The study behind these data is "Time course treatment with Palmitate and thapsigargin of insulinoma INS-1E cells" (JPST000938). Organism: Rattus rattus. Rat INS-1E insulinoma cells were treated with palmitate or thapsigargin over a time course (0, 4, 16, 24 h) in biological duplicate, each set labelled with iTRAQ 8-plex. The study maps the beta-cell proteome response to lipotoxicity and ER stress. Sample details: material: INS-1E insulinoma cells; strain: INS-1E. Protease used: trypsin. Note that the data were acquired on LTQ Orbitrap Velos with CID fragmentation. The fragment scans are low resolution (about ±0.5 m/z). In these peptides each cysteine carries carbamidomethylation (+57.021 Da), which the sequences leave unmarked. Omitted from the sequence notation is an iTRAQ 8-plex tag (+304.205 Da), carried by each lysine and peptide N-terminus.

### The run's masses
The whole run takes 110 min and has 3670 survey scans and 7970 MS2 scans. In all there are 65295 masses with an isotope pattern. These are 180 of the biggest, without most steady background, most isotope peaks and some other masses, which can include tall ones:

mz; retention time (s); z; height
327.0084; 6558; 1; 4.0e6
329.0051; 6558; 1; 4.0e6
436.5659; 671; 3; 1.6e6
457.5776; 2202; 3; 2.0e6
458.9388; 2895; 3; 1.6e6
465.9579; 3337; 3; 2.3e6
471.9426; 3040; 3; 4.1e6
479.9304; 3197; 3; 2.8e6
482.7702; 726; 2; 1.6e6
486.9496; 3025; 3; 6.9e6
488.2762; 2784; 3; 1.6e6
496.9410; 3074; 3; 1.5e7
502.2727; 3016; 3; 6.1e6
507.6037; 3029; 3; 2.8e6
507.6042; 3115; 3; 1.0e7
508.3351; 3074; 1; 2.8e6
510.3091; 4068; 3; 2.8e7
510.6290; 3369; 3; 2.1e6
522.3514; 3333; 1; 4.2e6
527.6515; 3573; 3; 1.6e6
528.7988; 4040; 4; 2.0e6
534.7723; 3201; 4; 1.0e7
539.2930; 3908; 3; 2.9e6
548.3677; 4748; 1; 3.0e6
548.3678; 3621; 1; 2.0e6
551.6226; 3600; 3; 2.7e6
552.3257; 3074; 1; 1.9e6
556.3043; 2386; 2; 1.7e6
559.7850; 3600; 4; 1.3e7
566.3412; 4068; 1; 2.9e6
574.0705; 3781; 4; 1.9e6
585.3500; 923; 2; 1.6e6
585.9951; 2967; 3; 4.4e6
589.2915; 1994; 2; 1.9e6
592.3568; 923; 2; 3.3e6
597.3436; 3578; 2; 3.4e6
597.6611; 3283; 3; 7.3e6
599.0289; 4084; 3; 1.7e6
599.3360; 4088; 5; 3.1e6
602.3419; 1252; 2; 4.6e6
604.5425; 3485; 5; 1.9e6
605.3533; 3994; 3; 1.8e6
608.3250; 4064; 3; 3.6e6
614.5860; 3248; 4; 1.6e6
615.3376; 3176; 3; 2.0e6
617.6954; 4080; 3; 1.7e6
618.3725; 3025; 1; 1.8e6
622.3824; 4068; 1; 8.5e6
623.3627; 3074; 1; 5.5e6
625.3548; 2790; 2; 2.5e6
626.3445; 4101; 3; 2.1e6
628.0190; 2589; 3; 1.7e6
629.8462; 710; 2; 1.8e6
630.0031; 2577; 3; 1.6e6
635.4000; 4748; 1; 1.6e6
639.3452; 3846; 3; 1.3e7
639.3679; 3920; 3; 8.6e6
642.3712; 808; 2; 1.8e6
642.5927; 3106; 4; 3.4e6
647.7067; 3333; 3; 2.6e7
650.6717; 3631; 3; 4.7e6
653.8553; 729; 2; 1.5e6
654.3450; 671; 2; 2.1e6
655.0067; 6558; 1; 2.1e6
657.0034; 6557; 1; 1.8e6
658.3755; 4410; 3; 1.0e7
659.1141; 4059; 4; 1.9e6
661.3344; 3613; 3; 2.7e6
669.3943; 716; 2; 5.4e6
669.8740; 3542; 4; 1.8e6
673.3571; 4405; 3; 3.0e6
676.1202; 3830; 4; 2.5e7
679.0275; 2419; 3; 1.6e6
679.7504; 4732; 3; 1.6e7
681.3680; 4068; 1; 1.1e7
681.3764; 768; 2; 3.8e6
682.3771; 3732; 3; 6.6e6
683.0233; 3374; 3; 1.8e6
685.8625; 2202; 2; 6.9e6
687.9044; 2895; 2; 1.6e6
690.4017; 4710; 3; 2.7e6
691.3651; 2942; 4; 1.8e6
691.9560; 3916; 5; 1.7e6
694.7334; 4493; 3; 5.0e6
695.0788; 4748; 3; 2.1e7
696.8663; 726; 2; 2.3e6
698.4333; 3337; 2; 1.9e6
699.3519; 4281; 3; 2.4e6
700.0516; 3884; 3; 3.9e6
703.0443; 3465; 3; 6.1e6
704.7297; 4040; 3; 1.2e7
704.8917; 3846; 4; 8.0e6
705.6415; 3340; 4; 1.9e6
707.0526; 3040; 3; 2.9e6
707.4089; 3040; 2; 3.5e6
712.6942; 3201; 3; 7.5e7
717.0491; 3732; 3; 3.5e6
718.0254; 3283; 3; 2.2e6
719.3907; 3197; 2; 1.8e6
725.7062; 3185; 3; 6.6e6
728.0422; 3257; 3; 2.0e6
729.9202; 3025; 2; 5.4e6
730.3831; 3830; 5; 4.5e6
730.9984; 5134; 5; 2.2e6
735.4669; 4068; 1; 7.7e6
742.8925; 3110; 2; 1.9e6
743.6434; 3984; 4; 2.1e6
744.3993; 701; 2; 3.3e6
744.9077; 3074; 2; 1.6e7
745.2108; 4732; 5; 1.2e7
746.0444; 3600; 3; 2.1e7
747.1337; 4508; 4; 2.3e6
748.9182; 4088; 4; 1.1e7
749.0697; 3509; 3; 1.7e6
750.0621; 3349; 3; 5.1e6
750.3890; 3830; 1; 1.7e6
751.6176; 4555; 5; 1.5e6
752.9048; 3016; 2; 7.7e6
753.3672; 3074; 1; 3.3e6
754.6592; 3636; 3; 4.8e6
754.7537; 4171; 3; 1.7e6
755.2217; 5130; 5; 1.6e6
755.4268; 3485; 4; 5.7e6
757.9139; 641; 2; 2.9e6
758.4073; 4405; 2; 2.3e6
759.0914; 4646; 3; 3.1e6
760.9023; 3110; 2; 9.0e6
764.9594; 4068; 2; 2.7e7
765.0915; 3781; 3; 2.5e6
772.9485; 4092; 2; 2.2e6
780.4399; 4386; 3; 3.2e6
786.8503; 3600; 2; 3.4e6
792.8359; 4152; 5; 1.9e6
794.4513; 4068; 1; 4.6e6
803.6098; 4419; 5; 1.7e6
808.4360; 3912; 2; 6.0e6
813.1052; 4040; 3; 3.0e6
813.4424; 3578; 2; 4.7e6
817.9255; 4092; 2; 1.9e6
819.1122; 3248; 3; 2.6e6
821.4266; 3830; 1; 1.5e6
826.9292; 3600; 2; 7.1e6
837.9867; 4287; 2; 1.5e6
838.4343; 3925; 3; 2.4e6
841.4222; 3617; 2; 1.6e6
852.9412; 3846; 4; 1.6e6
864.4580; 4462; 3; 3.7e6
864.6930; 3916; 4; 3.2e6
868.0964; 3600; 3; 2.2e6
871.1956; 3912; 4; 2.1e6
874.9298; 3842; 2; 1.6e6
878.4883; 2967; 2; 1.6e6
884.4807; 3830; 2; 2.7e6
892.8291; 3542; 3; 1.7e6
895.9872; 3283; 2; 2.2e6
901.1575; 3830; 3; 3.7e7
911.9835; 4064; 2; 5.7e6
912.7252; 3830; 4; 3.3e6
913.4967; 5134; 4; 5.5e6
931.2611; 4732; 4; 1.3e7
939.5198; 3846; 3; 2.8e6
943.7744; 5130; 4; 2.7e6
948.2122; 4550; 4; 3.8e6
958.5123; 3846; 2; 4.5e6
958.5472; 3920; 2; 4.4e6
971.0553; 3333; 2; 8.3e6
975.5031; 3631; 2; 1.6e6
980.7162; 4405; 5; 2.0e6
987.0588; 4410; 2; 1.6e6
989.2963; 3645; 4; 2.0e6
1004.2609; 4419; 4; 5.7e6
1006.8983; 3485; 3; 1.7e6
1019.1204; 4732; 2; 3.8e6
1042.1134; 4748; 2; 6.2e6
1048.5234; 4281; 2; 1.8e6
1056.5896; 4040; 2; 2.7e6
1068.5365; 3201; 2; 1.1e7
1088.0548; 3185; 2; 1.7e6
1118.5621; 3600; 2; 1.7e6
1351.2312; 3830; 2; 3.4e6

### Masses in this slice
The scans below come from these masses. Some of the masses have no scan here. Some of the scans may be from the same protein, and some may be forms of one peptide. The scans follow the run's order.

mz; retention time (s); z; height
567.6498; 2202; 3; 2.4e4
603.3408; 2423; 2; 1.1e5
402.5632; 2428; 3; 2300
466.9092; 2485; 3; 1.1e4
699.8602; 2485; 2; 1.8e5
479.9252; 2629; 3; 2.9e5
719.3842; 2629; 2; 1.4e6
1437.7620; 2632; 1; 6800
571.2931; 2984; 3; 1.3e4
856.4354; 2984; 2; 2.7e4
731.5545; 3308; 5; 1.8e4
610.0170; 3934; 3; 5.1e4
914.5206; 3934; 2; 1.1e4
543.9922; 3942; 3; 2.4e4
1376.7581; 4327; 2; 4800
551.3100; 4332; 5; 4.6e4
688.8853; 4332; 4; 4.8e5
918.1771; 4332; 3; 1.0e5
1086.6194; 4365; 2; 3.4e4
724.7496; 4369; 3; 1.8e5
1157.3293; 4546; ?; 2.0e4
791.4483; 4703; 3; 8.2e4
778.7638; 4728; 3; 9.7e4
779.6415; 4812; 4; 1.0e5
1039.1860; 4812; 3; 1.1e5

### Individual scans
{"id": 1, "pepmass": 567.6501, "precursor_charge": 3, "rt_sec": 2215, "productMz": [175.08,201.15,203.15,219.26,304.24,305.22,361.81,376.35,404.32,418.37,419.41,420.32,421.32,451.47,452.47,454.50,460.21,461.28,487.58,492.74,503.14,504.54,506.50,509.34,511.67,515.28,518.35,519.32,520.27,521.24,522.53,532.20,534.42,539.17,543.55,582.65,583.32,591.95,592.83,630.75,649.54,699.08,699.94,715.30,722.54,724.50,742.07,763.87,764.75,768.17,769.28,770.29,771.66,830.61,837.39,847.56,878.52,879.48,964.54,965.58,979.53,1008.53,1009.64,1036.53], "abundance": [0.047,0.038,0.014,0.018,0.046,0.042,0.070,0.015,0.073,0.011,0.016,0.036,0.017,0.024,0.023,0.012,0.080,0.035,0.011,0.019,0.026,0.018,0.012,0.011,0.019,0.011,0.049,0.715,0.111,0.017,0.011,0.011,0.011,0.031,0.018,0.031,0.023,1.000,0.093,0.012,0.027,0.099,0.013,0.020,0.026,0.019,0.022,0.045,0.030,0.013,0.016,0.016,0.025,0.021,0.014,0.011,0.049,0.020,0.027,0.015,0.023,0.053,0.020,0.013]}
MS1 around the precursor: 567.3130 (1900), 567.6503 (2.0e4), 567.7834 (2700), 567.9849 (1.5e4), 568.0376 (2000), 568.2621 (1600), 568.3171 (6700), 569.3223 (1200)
Candidates, best first: {"VDPTFDKDR": "99%"}
From: Mitochondrial import inner membrane translocase subunit TIM44 (Timm44, O35094, Rattus norvegicus)
Annotation: 175.08 is y1, 722.54 is y3, 361.81 is y3²⁺, 591.95 is y7²⁺, 649.54 is y8²⁺, 404.32 is b1, 519.32 is b2, 979.53 is b6, 763.87 is b8²⁺, 520.27 is b2 M+1

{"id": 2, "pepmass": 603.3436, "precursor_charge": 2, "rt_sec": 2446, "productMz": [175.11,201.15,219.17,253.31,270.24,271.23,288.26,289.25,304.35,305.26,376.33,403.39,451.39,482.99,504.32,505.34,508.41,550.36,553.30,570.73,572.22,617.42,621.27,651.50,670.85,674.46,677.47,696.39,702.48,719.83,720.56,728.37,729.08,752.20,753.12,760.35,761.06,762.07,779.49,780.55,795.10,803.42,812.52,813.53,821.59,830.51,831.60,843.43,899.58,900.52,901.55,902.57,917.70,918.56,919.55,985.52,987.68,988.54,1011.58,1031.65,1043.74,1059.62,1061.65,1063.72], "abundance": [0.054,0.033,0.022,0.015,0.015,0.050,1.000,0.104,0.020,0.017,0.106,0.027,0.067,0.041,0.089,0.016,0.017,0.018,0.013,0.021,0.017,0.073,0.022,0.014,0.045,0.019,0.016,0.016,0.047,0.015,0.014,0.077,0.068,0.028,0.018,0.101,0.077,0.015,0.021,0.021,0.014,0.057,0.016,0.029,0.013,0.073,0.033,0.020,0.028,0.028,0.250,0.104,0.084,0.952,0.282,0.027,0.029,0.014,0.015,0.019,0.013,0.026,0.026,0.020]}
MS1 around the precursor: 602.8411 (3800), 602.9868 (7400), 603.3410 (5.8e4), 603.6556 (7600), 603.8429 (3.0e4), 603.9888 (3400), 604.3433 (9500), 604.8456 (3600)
Candidates, best first: {"AQLGEDIR": "99%"}
From: RCG52996, isoform CRA_a (Tfg, Q6AYR1, Rattus norvegicus)
Annotation: 175.11 is y1, 288.26 is y2, 403.39 is y3, 702.48 is y6, 830.51 is y7, 376.33 is b1, 504.32 is b2, 617.42 is b3, 674.46 is b4, 803.42 is b5, 918.56 is b6, 1031.65 is b7, 271.23 is y2-NH3, 813.53 is y7-NH3, 900.52 is b6-H2O, 901.55 is b6-NH3, 505.34 is b2 M+1, 831.60 is y7 M+1, 902.57 is b6-NH3 M+1, 919.55 is b6 M+1

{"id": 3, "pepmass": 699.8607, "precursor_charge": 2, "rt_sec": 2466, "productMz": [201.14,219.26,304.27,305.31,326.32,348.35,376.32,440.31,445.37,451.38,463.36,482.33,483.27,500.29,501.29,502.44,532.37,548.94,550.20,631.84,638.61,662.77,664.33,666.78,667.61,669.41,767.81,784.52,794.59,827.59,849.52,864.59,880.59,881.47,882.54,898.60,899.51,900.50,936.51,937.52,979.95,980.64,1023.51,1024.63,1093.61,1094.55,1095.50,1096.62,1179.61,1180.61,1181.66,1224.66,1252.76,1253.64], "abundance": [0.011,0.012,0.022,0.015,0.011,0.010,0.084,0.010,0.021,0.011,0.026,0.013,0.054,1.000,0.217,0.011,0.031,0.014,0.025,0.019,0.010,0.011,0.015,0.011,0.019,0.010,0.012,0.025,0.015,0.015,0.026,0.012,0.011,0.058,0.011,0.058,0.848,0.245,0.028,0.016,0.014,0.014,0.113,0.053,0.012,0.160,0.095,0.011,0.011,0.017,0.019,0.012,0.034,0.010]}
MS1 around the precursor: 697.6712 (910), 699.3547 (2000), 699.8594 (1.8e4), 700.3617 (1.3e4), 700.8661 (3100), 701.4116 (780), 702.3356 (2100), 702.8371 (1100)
Candidates, best first: {"ASSFSDPVER": "99%"}
From: Oxysterol-binding protein-related protein 1 (Osbpl1a, Q8K4M9, Rattus norvegicus)
Annotation: 304.27 is y2, 500.29 is y4, 849.52 is y7, 936.51 is y8, 1023.51 is y9, 376.32 is b1, 463.36 is b2, 784.52 is b5, 899.51 is b6, 483.27 is y4-NH3, 445.37 is b2-H2O, 532.37 is b3-H2O, 881.47 is b6-H2O, 501.29 is y4 M+1, 882.54 is b6-H2O M+1, 900.50 is b6 M+1, 937.52 is y8 M+1, 1024.63 is y9 M+1

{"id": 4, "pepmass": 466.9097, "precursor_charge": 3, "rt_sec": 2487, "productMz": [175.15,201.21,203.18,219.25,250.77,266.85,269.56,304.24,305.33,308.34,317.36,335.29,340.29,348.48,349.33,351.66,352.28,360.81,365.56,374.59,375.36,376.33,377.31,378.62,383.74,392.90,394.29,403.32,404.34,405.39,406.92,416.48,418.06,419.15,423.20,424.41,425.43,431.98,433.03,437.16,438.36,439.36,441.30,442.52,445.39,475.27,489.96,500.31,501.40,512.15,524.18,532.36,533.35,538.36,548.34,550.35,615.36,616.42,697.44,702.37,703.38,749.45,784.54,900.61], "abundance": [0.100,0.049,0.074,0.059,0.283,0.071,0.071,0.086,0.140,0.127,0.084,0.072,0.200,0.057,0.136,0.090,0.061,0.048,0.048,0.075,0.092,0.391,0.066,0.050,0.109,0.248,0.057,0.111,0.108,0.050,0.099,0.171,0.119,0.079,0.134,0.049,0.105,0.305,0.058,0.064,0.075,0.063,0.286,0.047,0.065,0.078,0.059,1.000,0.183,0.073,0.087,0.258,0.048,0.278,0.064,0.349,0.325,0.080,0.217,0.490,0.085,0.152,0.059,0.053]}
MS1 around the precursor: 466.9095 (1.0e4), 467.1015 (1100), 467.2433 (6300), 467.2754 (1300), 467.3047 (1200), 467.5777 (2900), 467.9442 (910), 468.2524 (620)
The same neutral mass as scan 3, at another charge and at about the same time. The peaks in common include that scan's b1, b5, y2 and y4.
Candidates, best first: {"ASSFSDPVER": "99%"}
From: Oxysterol-binding protein-related protein 1 (Osbpl1a, Q8K4M9, Rattus norvegicus)
Annotation: 175.15 is y1, 304.24 is y2, 403.32 is y3, 500.31 is y4, 250.77 is y4²⁺, 615.36 is y5, 308.34 is y5²⁺, 702.37 is y6, 351.66 is y6²⁺, 425.43 is y7²⁺, 376.33 is b1, 550.35 is b3, 697.44 is b4, 784.54 is b5, 392.90 is b5²⁺, 548.34 is b8²⁺, 445.39 is b2-H2O, 532.36 is b3-H2O, 383.74 is b5-H2O²⁺, 441.30 is b6-H2O²⁺, 377.31 is b1 M+1, 501.40 is y4 M+1, 533.35 is b3-H2O M+1, 616.42 is y5 M+1, 703.38 is y6 M+1

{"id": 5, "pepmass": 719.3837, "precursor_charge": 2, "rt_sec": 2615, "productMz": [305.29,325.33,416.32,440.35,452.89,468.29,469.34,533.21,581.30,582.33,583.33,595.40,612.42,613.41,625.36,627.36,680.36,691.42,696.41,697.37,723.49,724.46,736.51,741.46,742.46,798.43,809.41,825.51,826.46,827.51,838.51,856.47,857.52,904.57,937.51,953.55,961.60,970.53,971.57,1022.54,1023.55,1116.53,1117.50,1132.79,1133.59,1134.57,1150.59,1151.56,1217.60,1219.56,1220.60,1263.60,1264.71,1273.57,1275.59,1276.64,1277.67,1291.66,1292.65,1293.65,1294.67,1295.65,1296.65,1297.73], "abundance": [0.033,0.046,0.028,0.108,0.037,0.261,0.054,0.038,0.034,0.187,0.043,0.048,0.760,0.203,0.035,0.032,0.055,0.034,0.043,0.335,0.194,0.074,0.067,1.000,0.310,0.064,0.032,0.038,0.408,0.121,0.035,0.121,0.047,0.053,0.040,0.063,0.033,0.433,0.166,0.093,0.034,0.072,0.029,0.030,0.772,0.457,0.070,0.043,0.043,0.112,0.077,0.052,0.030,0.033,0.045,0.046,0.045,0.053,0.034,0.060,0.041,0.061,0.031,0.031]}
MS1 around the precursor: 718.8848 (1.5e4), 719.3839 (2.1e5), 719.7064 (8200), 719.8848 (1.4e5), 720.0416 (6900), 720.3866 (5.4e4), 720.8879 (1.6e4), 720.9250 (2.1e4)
Candidates, best first: {"YNDEPVQIR": "99%"}
From: Villin-1 (Vil1, A6JVU7, Rattus norvegicus)
Annotation: 416.32 is y3, 612.42 is y5, 741.46 is y6, 856.47 is y7, 970.53 is y8, 468.29 is b1, 582.33 is b2, 697.37 is b3, 826.46 is b4, 1022.54 is b6, 1150.59 is b7, 1263.60 is b8, 595.40 is y5-NH3, 723.49 is y6-H2O, 838.51 is y7-H2O, 953.55 is y8-NH3, 680.36 is b3-NH3, 809.41 is b4-NH3, 1133.59 is b7-NH3, 440.35 is a1, 798.43 is a4, 469.34 is b1 M+1, 583.33 is b2 M+1, 613.41 is y5 M+1, 742.46 is y6 M+1, 827.51 is b4 M+1, 857.52 is y7 M+1, 971.57 is y8 M+1, 1023.55 is b6 M+1, 1134.57 is b7-NH3 M+1, 1151.56 is b7 M+1, 1264.71 is b8 M+1

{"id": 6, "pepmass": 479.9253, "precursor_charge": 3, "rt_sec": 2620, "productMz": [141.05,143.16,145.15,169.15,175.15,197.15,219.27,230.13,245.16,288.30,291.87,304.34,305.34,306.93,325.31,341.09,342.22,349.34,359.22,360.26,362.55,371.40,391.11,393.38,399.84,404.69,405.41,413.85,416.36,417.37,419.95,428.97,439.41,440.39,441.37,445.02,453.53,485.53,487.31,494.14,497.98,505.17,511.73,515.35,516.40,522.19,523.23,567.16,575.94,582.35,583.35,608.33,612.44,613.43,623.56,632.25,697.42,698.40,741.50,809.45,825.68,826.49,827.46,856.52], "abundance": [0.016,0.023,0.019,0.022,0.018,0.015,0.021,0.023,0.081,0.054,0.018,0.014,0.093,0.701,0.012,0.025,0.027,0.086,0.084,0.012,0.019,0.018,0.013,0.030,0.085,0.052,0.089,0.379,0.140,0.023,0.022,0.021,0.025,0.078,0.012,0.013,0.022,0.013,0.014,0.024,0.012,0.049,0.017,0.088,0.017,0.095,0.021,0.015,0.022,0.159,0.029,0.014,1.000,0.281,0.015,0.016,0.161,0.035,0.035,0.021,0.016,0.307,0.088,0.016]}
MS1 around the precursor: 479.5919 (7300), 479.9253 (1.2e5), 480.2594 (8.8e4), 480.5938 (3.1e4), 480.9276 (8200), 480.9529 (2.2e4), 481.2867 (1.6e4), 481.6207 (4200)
The same neutral mass as scan 5, at another charge and at about the same time. The peaks in common include that scan's b2, b3, b4, y3, y5, y6 and y7.
Candidates, best first: {"YNDEPVQIR": "99%"}
From: Villin-1 (Vil1, A6JVU7, Rattus norvegicus)
Annotation: 288.30 is y2, 416.36 is y3, 515.35 is y4, 612.44 is y5, 306.93 is y5²⁺, 741.50 is y6, 856.52 is y7, 428.97 is y7²⁺, 582.35 is b2, 697.42 is b3, 349.34 is b3²⁺, 826.49 is b4, 413.85 is b4²⁺, 575.94 is b7²⁺, 809.45 is b4-NH3, 440.39 is a1, 417.37 is y3 M+1, 516.40 is y4 M+1, 583.35 is b2 M+1, 613.43 is y5 M+1, 698.40 is b3 M+1, 827.46 is b4 M+1

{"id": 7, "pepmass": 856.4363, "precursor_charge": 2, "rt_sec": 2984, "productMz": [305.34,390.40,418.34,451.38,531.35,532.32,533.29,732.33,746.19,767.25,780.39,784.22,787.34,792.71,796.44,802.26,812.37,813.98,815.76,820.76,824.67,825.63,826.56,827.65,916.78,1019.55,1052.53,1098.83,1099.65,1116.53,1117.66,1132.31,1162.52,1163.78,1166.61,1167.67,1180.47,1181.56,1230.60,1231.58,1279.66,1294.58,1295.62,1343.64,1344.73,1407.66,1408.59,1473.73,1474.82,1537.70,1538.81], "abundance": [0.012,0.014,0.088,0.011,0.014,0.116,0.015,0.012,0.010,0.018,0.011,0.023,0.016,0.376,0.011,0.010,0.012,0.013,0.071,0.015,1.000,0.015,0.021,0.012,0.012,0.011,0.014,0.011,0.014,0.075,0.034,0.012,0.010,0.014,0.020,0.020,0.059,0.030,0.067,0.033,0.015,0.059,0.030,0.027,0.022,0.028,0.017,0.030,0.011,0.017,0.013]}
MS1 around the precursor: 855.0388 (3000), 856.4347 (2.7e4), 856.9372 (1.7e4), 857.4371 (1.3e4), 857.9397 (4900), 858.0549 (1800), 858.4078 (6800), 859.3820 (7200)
Candidates, best first: {"INPSAEM(+15.99)VM(+15.99)IDR": "90%"}
From: BICRA like chromatin remodeling complex associated protein (Bicral, A0ABK0L4W7, Rattus norvegicus)
Annotation: 1180.47 is y10, 1294.58 is y11, 418.34 is b1, 532.32 is b2, 1537.70 is b11, 1181.56 is y10 M+1, 1295.62 is y11 M+1, 1538.81 is b11 M+1

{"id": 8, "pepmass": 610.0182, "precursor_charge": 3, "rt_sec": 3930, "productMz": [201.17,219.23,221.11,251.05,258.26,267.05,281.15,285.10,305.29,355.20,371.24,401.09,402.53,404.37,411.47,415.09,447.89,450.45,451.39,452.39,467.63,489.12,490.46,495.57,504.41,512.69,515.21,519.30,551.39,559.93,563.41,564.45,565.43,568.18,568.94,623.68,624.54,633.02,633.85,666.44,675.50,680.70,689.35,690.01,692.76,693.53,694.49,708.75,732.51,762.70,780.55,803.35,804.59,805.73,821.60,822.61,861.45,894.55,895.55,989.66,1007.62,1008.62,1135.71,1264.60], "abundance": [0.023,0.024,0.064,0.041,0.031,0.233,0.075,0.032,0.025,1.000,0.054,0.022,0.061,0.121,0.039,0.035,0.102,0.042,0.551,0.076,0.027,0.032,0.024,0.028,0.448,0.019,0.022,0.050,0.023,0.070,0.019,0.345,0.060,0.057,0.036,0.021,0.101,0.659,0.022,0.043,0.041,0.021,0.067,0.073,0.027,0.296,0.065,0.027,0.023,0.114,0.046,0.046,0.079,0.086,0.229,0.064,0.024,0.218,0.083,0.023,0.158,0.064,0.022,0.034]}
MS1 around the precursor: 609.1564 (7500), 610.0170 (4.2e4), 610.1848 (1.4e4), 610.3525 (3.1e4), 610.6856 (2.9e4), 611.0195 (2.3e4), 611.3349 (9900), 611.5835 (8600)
Candidates, best first: {"VDFNNLQELK": "99%"}
From: Protein arginine methyltransferase 9 (Prmt9, A0A8I6AMT6, Rattus norvegicus)
Annotation: 451.39 is y1, 564.45 is y2, 693.53 is y3, 821.60 is y4, 411.47 is y4²⁺, 404.37 is b1, 519.30 is b2, 666.44 is b3, 780.55 is b4, 894.55 is b5, 447.89 is b5²⁺, 1007.62 is b6, 504.41 is b6²⁺, 1135.71 is b7, 633.02 is b8²⁺, 675.50 is y3-H2O, 804.59 is y4-NH3, 452.39 is y1 M+1, 565.43 is y2 M+1, 694.49 is y3 M+1, 822.61 is y4 M+1, 895.55 is b5 M+1, 1008.62 is b6 M+1

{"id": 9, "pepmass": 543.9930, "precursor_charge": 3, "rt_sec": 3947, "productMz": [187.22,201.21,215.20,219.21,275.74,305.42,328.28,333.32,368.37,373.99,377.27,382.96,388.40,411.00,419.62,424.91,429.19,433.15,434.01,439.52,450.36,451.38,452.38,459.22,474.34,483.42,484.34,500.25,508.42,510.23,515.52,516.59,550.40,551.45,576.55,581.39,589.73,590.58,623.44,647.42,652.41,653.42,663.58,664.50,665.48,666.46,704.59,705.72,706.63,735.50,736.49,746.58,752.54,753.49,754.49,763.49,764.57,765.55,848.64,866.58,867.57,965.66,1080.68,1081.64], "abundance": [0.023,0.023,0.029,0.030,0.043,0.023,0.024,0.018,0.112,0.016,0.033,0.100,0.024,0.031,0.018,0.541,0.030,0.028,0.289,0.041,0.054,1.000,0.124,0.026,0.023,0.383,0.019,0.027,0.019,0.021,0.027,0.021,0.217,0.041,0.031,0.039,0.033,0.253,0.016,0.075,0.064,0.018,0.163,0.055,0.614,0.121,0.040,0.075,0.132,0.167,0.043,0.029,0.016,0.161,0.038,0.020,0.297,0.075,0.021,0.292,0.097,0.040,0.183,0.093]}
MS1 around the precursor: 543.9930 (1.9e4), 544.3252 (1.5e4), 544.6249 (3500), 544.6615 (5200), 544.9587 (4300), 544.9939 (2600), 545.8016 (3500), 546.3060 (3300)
Candidates, best first: {"EFATIVDVK": "99%"}
From: Thioredoxin domain containing 11 (Txndc11, B2RYB1, Rattus norvegicus)
Annotation: 451.38 is y1, 550.40 is y2, 275.74 is y2²⁺, 665.48 is y3, 764.57 is y4, 382.96 is y4²⁺, 439.52 is y5²⁺, 581.39 is b2, 652.41 is b3, 753.49 is b4, 377.27 is b4²⁺, 866.58 is b5, 434.01 is b5²⁺, 965.66 is b6, 483.42 is b6²⁺, 1080.68 is b7, 590.58 is b8²⁺, 647.42 is y3-H2O, 746.58 is y4-H2O, 735.50 is b4-H2O, 368.37 is b4-H2O²⁺, 848.64 is b5-H2O, 424.91 is b5-H2O²⁺, 474.34 is b6-H2O²⁺, 452.38 is y1 M+1, 551.45 is y2 M+1, 653.42 is b3 M+1, 666.46 is y3 M+1, 736.49 is b4-H2O M+1, 754.49 is b4 M+1, 765.55 is y4 M+1, 867.57 is b5 M+1, 1081.64 is b7 M+1

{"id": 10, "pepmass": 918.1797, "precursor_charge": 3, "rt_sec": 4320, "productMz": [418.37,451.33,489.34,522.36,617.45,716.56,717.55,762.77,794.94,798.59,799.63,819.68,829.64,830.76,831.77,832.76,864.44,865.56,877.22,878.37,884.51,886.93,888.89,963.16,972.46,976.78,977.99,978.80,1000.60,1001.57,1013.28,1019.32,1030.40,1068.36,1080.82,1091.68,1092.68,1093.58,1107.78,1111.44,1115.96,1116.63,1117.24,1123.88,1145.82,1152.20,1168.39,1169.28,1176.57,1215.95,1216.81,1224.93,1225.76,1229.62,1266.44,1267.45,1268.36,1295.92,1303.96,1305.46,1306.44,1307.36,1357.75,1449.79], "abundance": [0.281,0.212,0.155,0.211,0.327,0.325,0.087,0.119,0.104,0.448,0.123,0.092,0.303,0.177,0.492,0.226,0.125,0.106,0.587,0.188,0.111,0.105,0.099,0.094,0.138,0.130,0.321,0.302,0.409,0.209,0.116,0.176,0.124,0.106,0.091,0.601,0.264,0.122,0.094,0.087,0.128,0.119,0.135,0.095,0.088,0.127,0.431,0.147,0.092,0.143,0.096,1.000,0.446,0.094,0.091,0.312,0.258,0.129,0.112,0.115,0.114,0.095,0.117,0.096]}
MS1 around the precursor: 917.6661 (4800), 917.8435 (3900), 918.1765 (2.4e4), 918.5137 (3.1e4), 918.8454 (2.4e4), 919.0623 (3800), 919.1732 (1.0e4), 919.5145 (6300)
Candidates, best first: {"LAQVIFDKNDSDFEAK": "99%"}
From: Ubiquitin-associated protein 2 (Ubap2, A0A0G2JYI7, Rattus norvegicus)
Annotation: 451.33 is y1, 522.36 is y2, 798.59 is y4, 1000.60 is y6, 1229.62 is y8, 831.77 is y9²⁺, 888.89 is y10²⁺, 1019.32 is y12²⁺, 1168.39 is y15²⁺, 418.37 is b1, 489.34 is b2, 617.45 is b3, 716.56 is b4, 829.64 is b5, 976.78 is b6, 1091.68 is b7, 762.77 is b8²⁺, 819.68 is b9²⁺, 877.22 is b10²⁺, 977.99 is b12²⁺, 717.55 is b4 M+1, 799.63 is y4 M+1, 830.76 is b5 M+1, 1001.57 is y6 M+1, 1092.68 is b7 M+1

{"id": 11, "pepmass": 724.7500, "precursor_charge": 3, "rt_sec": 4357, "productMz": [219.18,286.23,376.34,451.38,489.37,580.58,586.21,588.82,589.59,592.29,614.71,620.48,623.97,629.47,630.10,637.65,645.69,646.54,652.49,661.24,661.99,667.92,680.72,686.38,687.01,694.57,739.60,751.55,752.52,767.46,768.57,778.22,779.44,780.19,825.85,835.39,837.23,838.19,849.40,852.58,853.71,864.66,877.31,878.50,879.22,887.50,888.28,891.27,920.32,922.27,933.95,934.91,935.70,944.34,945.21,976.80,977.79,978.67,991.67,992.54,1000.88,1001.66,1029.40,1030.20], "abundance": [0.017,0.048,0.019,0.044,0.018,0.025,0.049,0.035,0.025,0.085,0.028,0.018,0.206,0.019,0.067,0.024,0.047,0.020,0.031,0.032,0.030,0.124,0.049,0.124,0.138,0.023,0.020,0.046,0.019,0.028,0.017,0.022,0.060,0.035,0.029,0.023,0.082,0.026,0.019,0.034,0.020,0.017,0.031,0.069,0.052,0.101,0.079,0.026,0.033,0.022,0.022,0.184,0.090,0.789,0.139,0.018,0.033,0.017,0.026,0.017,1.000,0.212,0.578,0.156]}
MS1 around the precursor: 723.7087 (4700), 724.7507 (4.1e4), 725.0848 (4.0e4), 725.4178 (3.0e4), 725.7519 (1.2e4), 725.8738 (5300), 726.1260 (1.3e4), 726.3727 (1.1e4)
Candidates, best first: {"ALYSLGSKEDTILGP": "99%"}
From: ADP-ribosylhydrolase ARH1 (Adprh, Q02589, Rattus norvegicus)
Annotation: 286.23 is y3, 588.82 is y8²⁺, 652.49 is b3, 852.58 is b5, 779.44 is b9²⁺, 837.23 is b10²⁺, 887.50 is b11²⁺, 944.34 is b12²⁺, 1000.88 is b13²⁺, 1029.40 is b14²⁺, 934.91 is b12-H2O²⁺, 853.71 is b5 M+1

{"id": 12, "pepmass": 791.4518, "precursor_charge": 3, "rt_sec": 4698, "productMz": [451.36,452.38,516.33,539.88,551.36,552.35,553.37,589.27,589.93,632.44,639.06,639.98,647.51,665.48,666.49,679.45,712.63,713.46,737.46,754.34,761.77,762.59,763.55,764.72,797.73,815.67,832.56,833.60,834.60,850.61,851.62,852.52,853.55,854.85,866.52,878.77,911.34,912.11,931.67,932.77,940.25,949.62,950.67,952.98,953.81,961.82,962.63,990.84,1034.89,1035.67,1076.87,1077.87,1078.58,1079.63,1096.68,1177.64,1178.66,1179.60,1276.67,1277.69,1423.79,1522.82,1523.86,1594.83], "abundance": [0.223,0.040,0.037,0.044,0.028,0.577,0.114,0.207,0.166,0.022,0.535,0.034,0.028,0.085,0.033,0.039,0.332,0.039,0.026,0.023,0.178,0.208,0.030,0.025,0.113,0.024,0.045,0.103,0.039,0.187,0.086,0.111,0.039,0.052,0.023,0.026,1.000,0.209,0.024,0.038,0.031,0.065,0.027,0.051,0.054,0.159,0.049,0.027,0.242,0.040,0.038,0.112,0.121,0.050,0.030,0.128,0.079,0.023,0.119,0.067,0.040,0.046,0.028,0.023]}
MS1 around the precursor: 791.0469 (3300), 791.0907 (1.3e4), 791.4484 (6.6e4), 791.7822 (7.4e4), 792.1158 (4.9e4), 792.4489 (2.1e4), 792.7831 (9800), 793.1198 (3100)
Candidates, best first: {"AM(+15.99)ITDPEVVFVANLTK": "99%"}
From: Vacuolar protein sorting 13 homolog C (Vps13c, A0A8I5ZMR7, Rattus norvegicus)
Annotation: 451.36 is y1, 552.35 is y2, 665.48 is y3, 850.61 is y5, 1096.68 is y7, 737.46 is b4, 852.52 is b5, 1078.58 is b7, 1177.64 is b8, 589.27 is b8²⁺, 1276.67 is b9, 639.06 is b9²⁺, 1522.82 is b11, 797.73 is b12²⁺, 911.34 is b14²⁺, 961.82 is b15²⁺, 647.51 is y3-H2O, 832.56 is y5-H2O, 833.60 is y5-NH3, 712.63 is y10²⁺ or b10²⁺, 452.38 is y1 M+1, 553.37 is y2 M+1, 666.49 is y3 M+1, 834.60 is y5-NH3 M+1, 851.62 is y5 M+1, 853.55 is b5 M+1, 1178.66 is b8 M+1, 1277.69 is b9 M+1, 1523.86 is b11 M+1

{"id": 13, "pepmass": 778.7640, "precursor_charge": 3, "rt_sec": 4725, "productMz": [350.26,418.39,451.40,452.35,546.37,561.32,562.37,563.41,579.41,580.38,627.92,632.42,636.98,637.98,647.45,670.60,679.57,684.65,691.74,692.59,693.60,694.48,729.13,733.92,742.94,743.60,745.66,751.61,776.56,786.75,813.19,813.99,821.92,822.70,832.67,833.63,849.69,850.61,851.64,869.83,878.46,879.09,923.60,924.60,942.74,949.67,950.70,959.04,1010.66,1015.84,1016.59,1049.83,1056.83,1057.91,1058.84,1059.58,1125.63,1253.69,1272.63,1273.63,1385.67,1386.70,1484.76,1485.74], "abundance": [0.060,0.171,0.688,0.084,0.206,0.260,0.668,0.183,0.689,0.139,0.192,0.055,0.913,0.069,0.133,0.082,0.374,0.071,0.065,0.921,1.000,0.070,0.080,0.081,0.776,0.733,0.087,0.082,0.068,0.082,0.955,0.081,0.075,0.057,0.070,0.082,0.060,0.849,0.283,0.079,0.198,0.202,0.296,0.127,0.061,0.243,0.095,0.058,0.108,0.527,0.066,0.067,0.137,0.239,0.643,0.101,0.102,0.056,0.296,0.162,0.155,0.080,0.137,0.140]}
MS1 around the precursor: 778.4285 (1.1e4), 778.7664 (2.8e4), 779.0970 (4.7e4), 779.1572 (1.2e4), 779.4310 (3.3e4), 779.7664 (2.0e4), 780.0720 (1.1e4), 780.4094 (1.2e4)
Candidates, best first: {"LQTEFSDM(+15.99)IVSALQK": "99%"}
From: Guanylyl cyclase C (Gucy2c, P23897, Rattus norvegicus)
Annotation: 451.40 is y1, 579.41 is y2, 692.59 is y3, 850.61 is y5, 949.67 is y6, 959.04 is y14²⁺, 418.39 is b1, 546.37 is b2, 647.45 is b3, 776.56 is b4, 923.60 is b5, 1010.66 is b6, 1125.63 is b7, 1272.63 is b8, 636.98 is b8²⁺, 1385.67 is b9, 693.60 is b9²⁺, 1484.76 is b10, 742.94 is b10²⁺, 786.75 is b11²⁺, 821.92 is b12²⁺, 878.46 is b13²⁺, 942.74 is b14²⁺, 562.37 is y2-NH3, 745.66 is y4-H2O, 832.67 is y5-H2O, 833.63 is y5-NH3, 627.92 is b8-H2O²⁺, 684.65 is b9-H2O²⁺, 733.92 is b10-H2O²⁺, 813.19 is b12-H2O²⁺, 452.35 is y1 M+1, 580.38 is y2 M+1, 851.64 is y5 M+1, 924.60 is b5 M+1, 950.70 is y6 M+1, 1273.63 is b8 M+1, 1386.70 is b9 M+1, 1485.74 is b10 M+1

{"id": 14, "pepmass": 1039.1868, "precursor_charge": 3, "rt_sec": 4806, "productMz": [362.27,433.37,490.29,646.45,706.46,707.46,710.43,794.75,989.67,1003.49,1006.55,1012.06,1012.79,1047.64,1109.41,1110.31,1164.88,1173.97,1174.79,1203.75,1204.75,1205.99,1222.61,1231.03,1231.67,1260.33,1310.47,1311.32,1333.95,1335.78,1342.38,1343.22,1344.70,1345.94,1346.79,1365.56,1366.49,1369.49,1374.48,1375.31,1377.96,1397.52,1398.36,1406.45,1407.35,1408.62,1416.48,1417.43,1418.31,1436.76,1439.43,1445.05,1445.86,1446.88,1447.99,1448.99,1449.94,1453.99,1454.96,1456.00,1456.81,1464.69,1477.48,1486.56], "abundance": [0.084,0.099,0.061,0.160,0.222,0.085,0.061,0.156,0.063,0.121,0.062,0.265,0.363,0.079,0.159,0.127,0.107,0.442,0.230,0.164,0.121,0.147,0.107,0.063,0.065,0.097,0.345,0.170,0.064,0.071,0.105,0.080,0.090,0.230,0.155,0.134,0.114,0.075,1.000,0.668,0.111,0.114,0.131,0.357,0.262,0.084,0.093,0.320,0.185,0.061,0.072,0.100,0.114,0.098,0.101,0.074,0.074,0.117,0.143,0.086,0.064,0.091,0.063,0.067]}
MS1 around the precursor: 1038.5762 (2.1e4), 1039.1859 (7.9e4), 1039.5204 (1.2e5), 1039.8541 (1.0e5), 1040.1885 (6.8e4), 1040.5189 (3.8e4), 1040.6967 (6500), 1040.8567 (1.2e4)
Candidates, best first: {"GAGTDENCLIEILASRTNGEIFQM(+15.99)R": "99%"}
From: Annexin A10 (Anxa10, A0ABK0L9T9, Rattus norvegicus)
Annotation: 710.43 is y5, 1205.99 is y20²⁺, 1342.38 is y23²⁺, 1377.96 is y24²⁺, 362.27 is b1, 433.37 is b2, 490.29 is b3, 706.46 is b5, 1109.41 is b8, 1222.61 is b9, 1335.78 is b10, 1464.69 is b11, 1003.49 is b16²⁺, 1203.75 is b20²⁺, 1260.33 is b21²⁺, 1397.52 is b23²⁺, 1408.62 is y12-NH3, 1436.76 is a11, 707.46 is b5 M+1, 1110.31 is b8 M+1

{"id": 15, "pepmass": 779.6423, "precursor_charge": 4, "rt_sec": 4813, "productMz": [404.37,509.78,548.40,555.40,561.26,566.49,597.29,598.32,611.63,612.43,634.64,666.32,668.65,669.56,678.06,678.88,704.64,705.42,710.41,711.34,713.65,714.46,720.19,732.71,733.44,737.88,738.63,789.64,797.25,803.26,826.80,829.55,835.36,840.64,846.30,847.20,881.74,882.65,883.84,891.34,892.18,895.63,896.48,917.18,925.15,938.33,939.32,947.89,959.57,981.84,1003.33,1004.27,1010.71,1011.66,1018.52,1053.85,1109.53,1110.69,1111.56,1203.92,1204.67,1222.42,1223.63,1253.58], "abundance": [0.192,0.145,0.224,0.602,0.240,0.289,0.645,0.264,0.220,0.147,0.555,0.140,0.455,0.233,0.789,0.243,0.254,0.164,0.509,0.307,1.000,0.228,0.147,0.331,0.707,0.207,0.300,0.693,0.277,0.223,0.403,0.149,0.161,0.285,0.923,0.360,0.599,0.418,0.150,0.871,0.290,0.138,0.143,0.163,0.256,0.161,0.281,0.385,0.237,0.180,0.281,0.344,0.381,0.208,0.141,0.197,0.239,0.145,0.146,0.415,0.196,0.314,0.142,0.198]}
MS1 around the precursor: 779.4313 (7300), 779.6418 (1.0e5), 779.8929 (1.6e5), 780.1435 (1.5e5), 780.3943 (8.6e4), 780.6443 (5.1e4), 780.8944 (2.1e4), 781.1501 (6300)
Same neutral mass as scan 14, at another charge and at about the same time. The peaks in common include that scan's b8, b9, b16²⁺, b20²⁺ and y5.
Candidates, best first: {"GAGTDENCLIEILASRTNGEIFQM(+15.99)R": "99%"}
From: Annexin A10 (Anxa10, A0ABK0L9T9, Rattus norvegicus)
Annotation: 597.29 is y4, 710.41 is y5, 896.48 is y7, 1010.71 is y8, 1111.56 is y9, 678.06 is y11²⁺, 713.65 is y12²⁺, 826.80 is y14²⁺, 891.34 is y15²⁺, 947.89 is y16²⁺, 1004.27 is y17²⁺, 835.36 is b6, 1109.53 is b8, 1222.42 is b9, 789.64 is b12²⁺, 846.30 is b13²⁺, 881.74 is b14²⁺, 925.15 is b15²⁺, 1003.33 is b16²⁺, 1053.85 is b17²⁺, 1203.92 is b20²⁺, 1204.67 is b9-H2O, 598.32 is y4 M+1, 711.34 is y5 M+1, 1011.66 is y8 M+1

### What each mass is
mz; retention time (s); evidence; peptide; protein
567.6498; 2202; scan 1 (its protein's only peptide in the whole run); VDPTFDKDR; Timm44 (rests on one peptide)
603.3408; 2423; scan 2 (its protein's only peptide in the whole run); AQLGEDIR; Tfg (rests on one peptide)
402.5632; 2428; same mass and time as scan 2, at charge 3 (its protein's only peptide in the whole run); AQLGEDIR; Tfg (rests on one peptide)
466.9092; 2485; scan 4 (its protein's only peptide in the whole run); ASSFSDPVER; Osbpl1a (rests on one peptide)
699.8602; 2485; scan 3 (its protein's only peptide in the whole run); ASSFSDPVER; Osbpl1a (rests on one peptide)
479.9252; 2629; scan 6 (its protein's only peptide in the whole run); YNDEPVQIR; Vil1 (rests on one peptide)
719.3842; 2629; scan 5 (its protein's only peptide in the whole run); YNDEPVQIR; Vil1 (rests on one peptide)
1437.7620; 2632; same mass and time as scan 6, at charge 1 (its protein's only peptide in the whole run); YNDEPVQIR; Vil1 (rests on one peptide)
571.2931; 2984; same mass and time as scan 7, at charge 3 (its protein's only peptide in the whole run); INPSAEM(+15.99)VM(+15.99)IDR; Bicral (rests on one peptide)
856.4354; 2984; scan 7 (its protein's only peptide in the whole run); INPSAEM(+15.99)VM(+15.99)IDR; Bicral (rests on one peptide)
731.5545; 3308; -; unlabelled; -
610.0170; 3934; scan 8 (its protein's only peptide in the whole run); VDFNNLQELK; Prmt9 (rests on one peptide)
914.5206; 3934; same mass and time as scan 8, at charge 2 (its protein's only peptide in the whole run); VDFNNLQELK; Prmt9 (rests on one peptide)
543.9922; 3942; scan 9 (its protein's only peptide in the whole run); EFATIVDVK; Txndc11 (rests on one peptide)
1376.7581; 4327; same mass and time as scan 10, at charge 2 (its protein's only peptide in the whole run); LAQVIFDKNDSDFEAK; Ubap2 (rests on one peptide)
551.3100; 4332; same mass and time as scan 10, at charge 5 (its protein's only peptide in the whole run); LAQVIFDKNDSDFEAK; Ubap2 (rests on one peptide)
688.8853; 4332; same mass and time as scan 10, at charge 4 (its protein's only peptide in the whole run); LAQVIFDKNDSDFEAK; Ubap2 (rests on one peptide)
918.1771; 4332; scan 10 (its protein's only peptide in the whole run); LAQVIFDKNDSDFEAK; Ubap2 (rests on one peptide)
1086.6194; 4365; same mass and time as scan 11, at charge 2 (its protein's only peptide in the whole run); ALYSLGSKEDTILGP; Adprh (rests on one peptide)
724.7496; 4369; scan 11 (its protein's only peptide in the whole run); ALYSLGSKEDTILGP; Adprh (rests on one peptide)
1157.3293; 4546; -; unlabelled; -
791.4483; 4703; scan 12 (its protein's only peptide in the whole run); AM(+15.99)ITDPEVVFVANLTK; Vps13c (rests on one peptide)
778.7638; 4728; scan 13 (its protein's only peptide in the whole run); LQTEFSDM(+15.99)IVSALQK; Gucy2c (rests on one peptide)
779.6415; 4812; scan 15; GAGTDENCLIEILASRTNGEIFQM(+15.99)R; Anxa10
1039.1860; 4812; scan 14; GAGTDENCLIEILASRTNGEIFQM(+15.99)R; Anxa10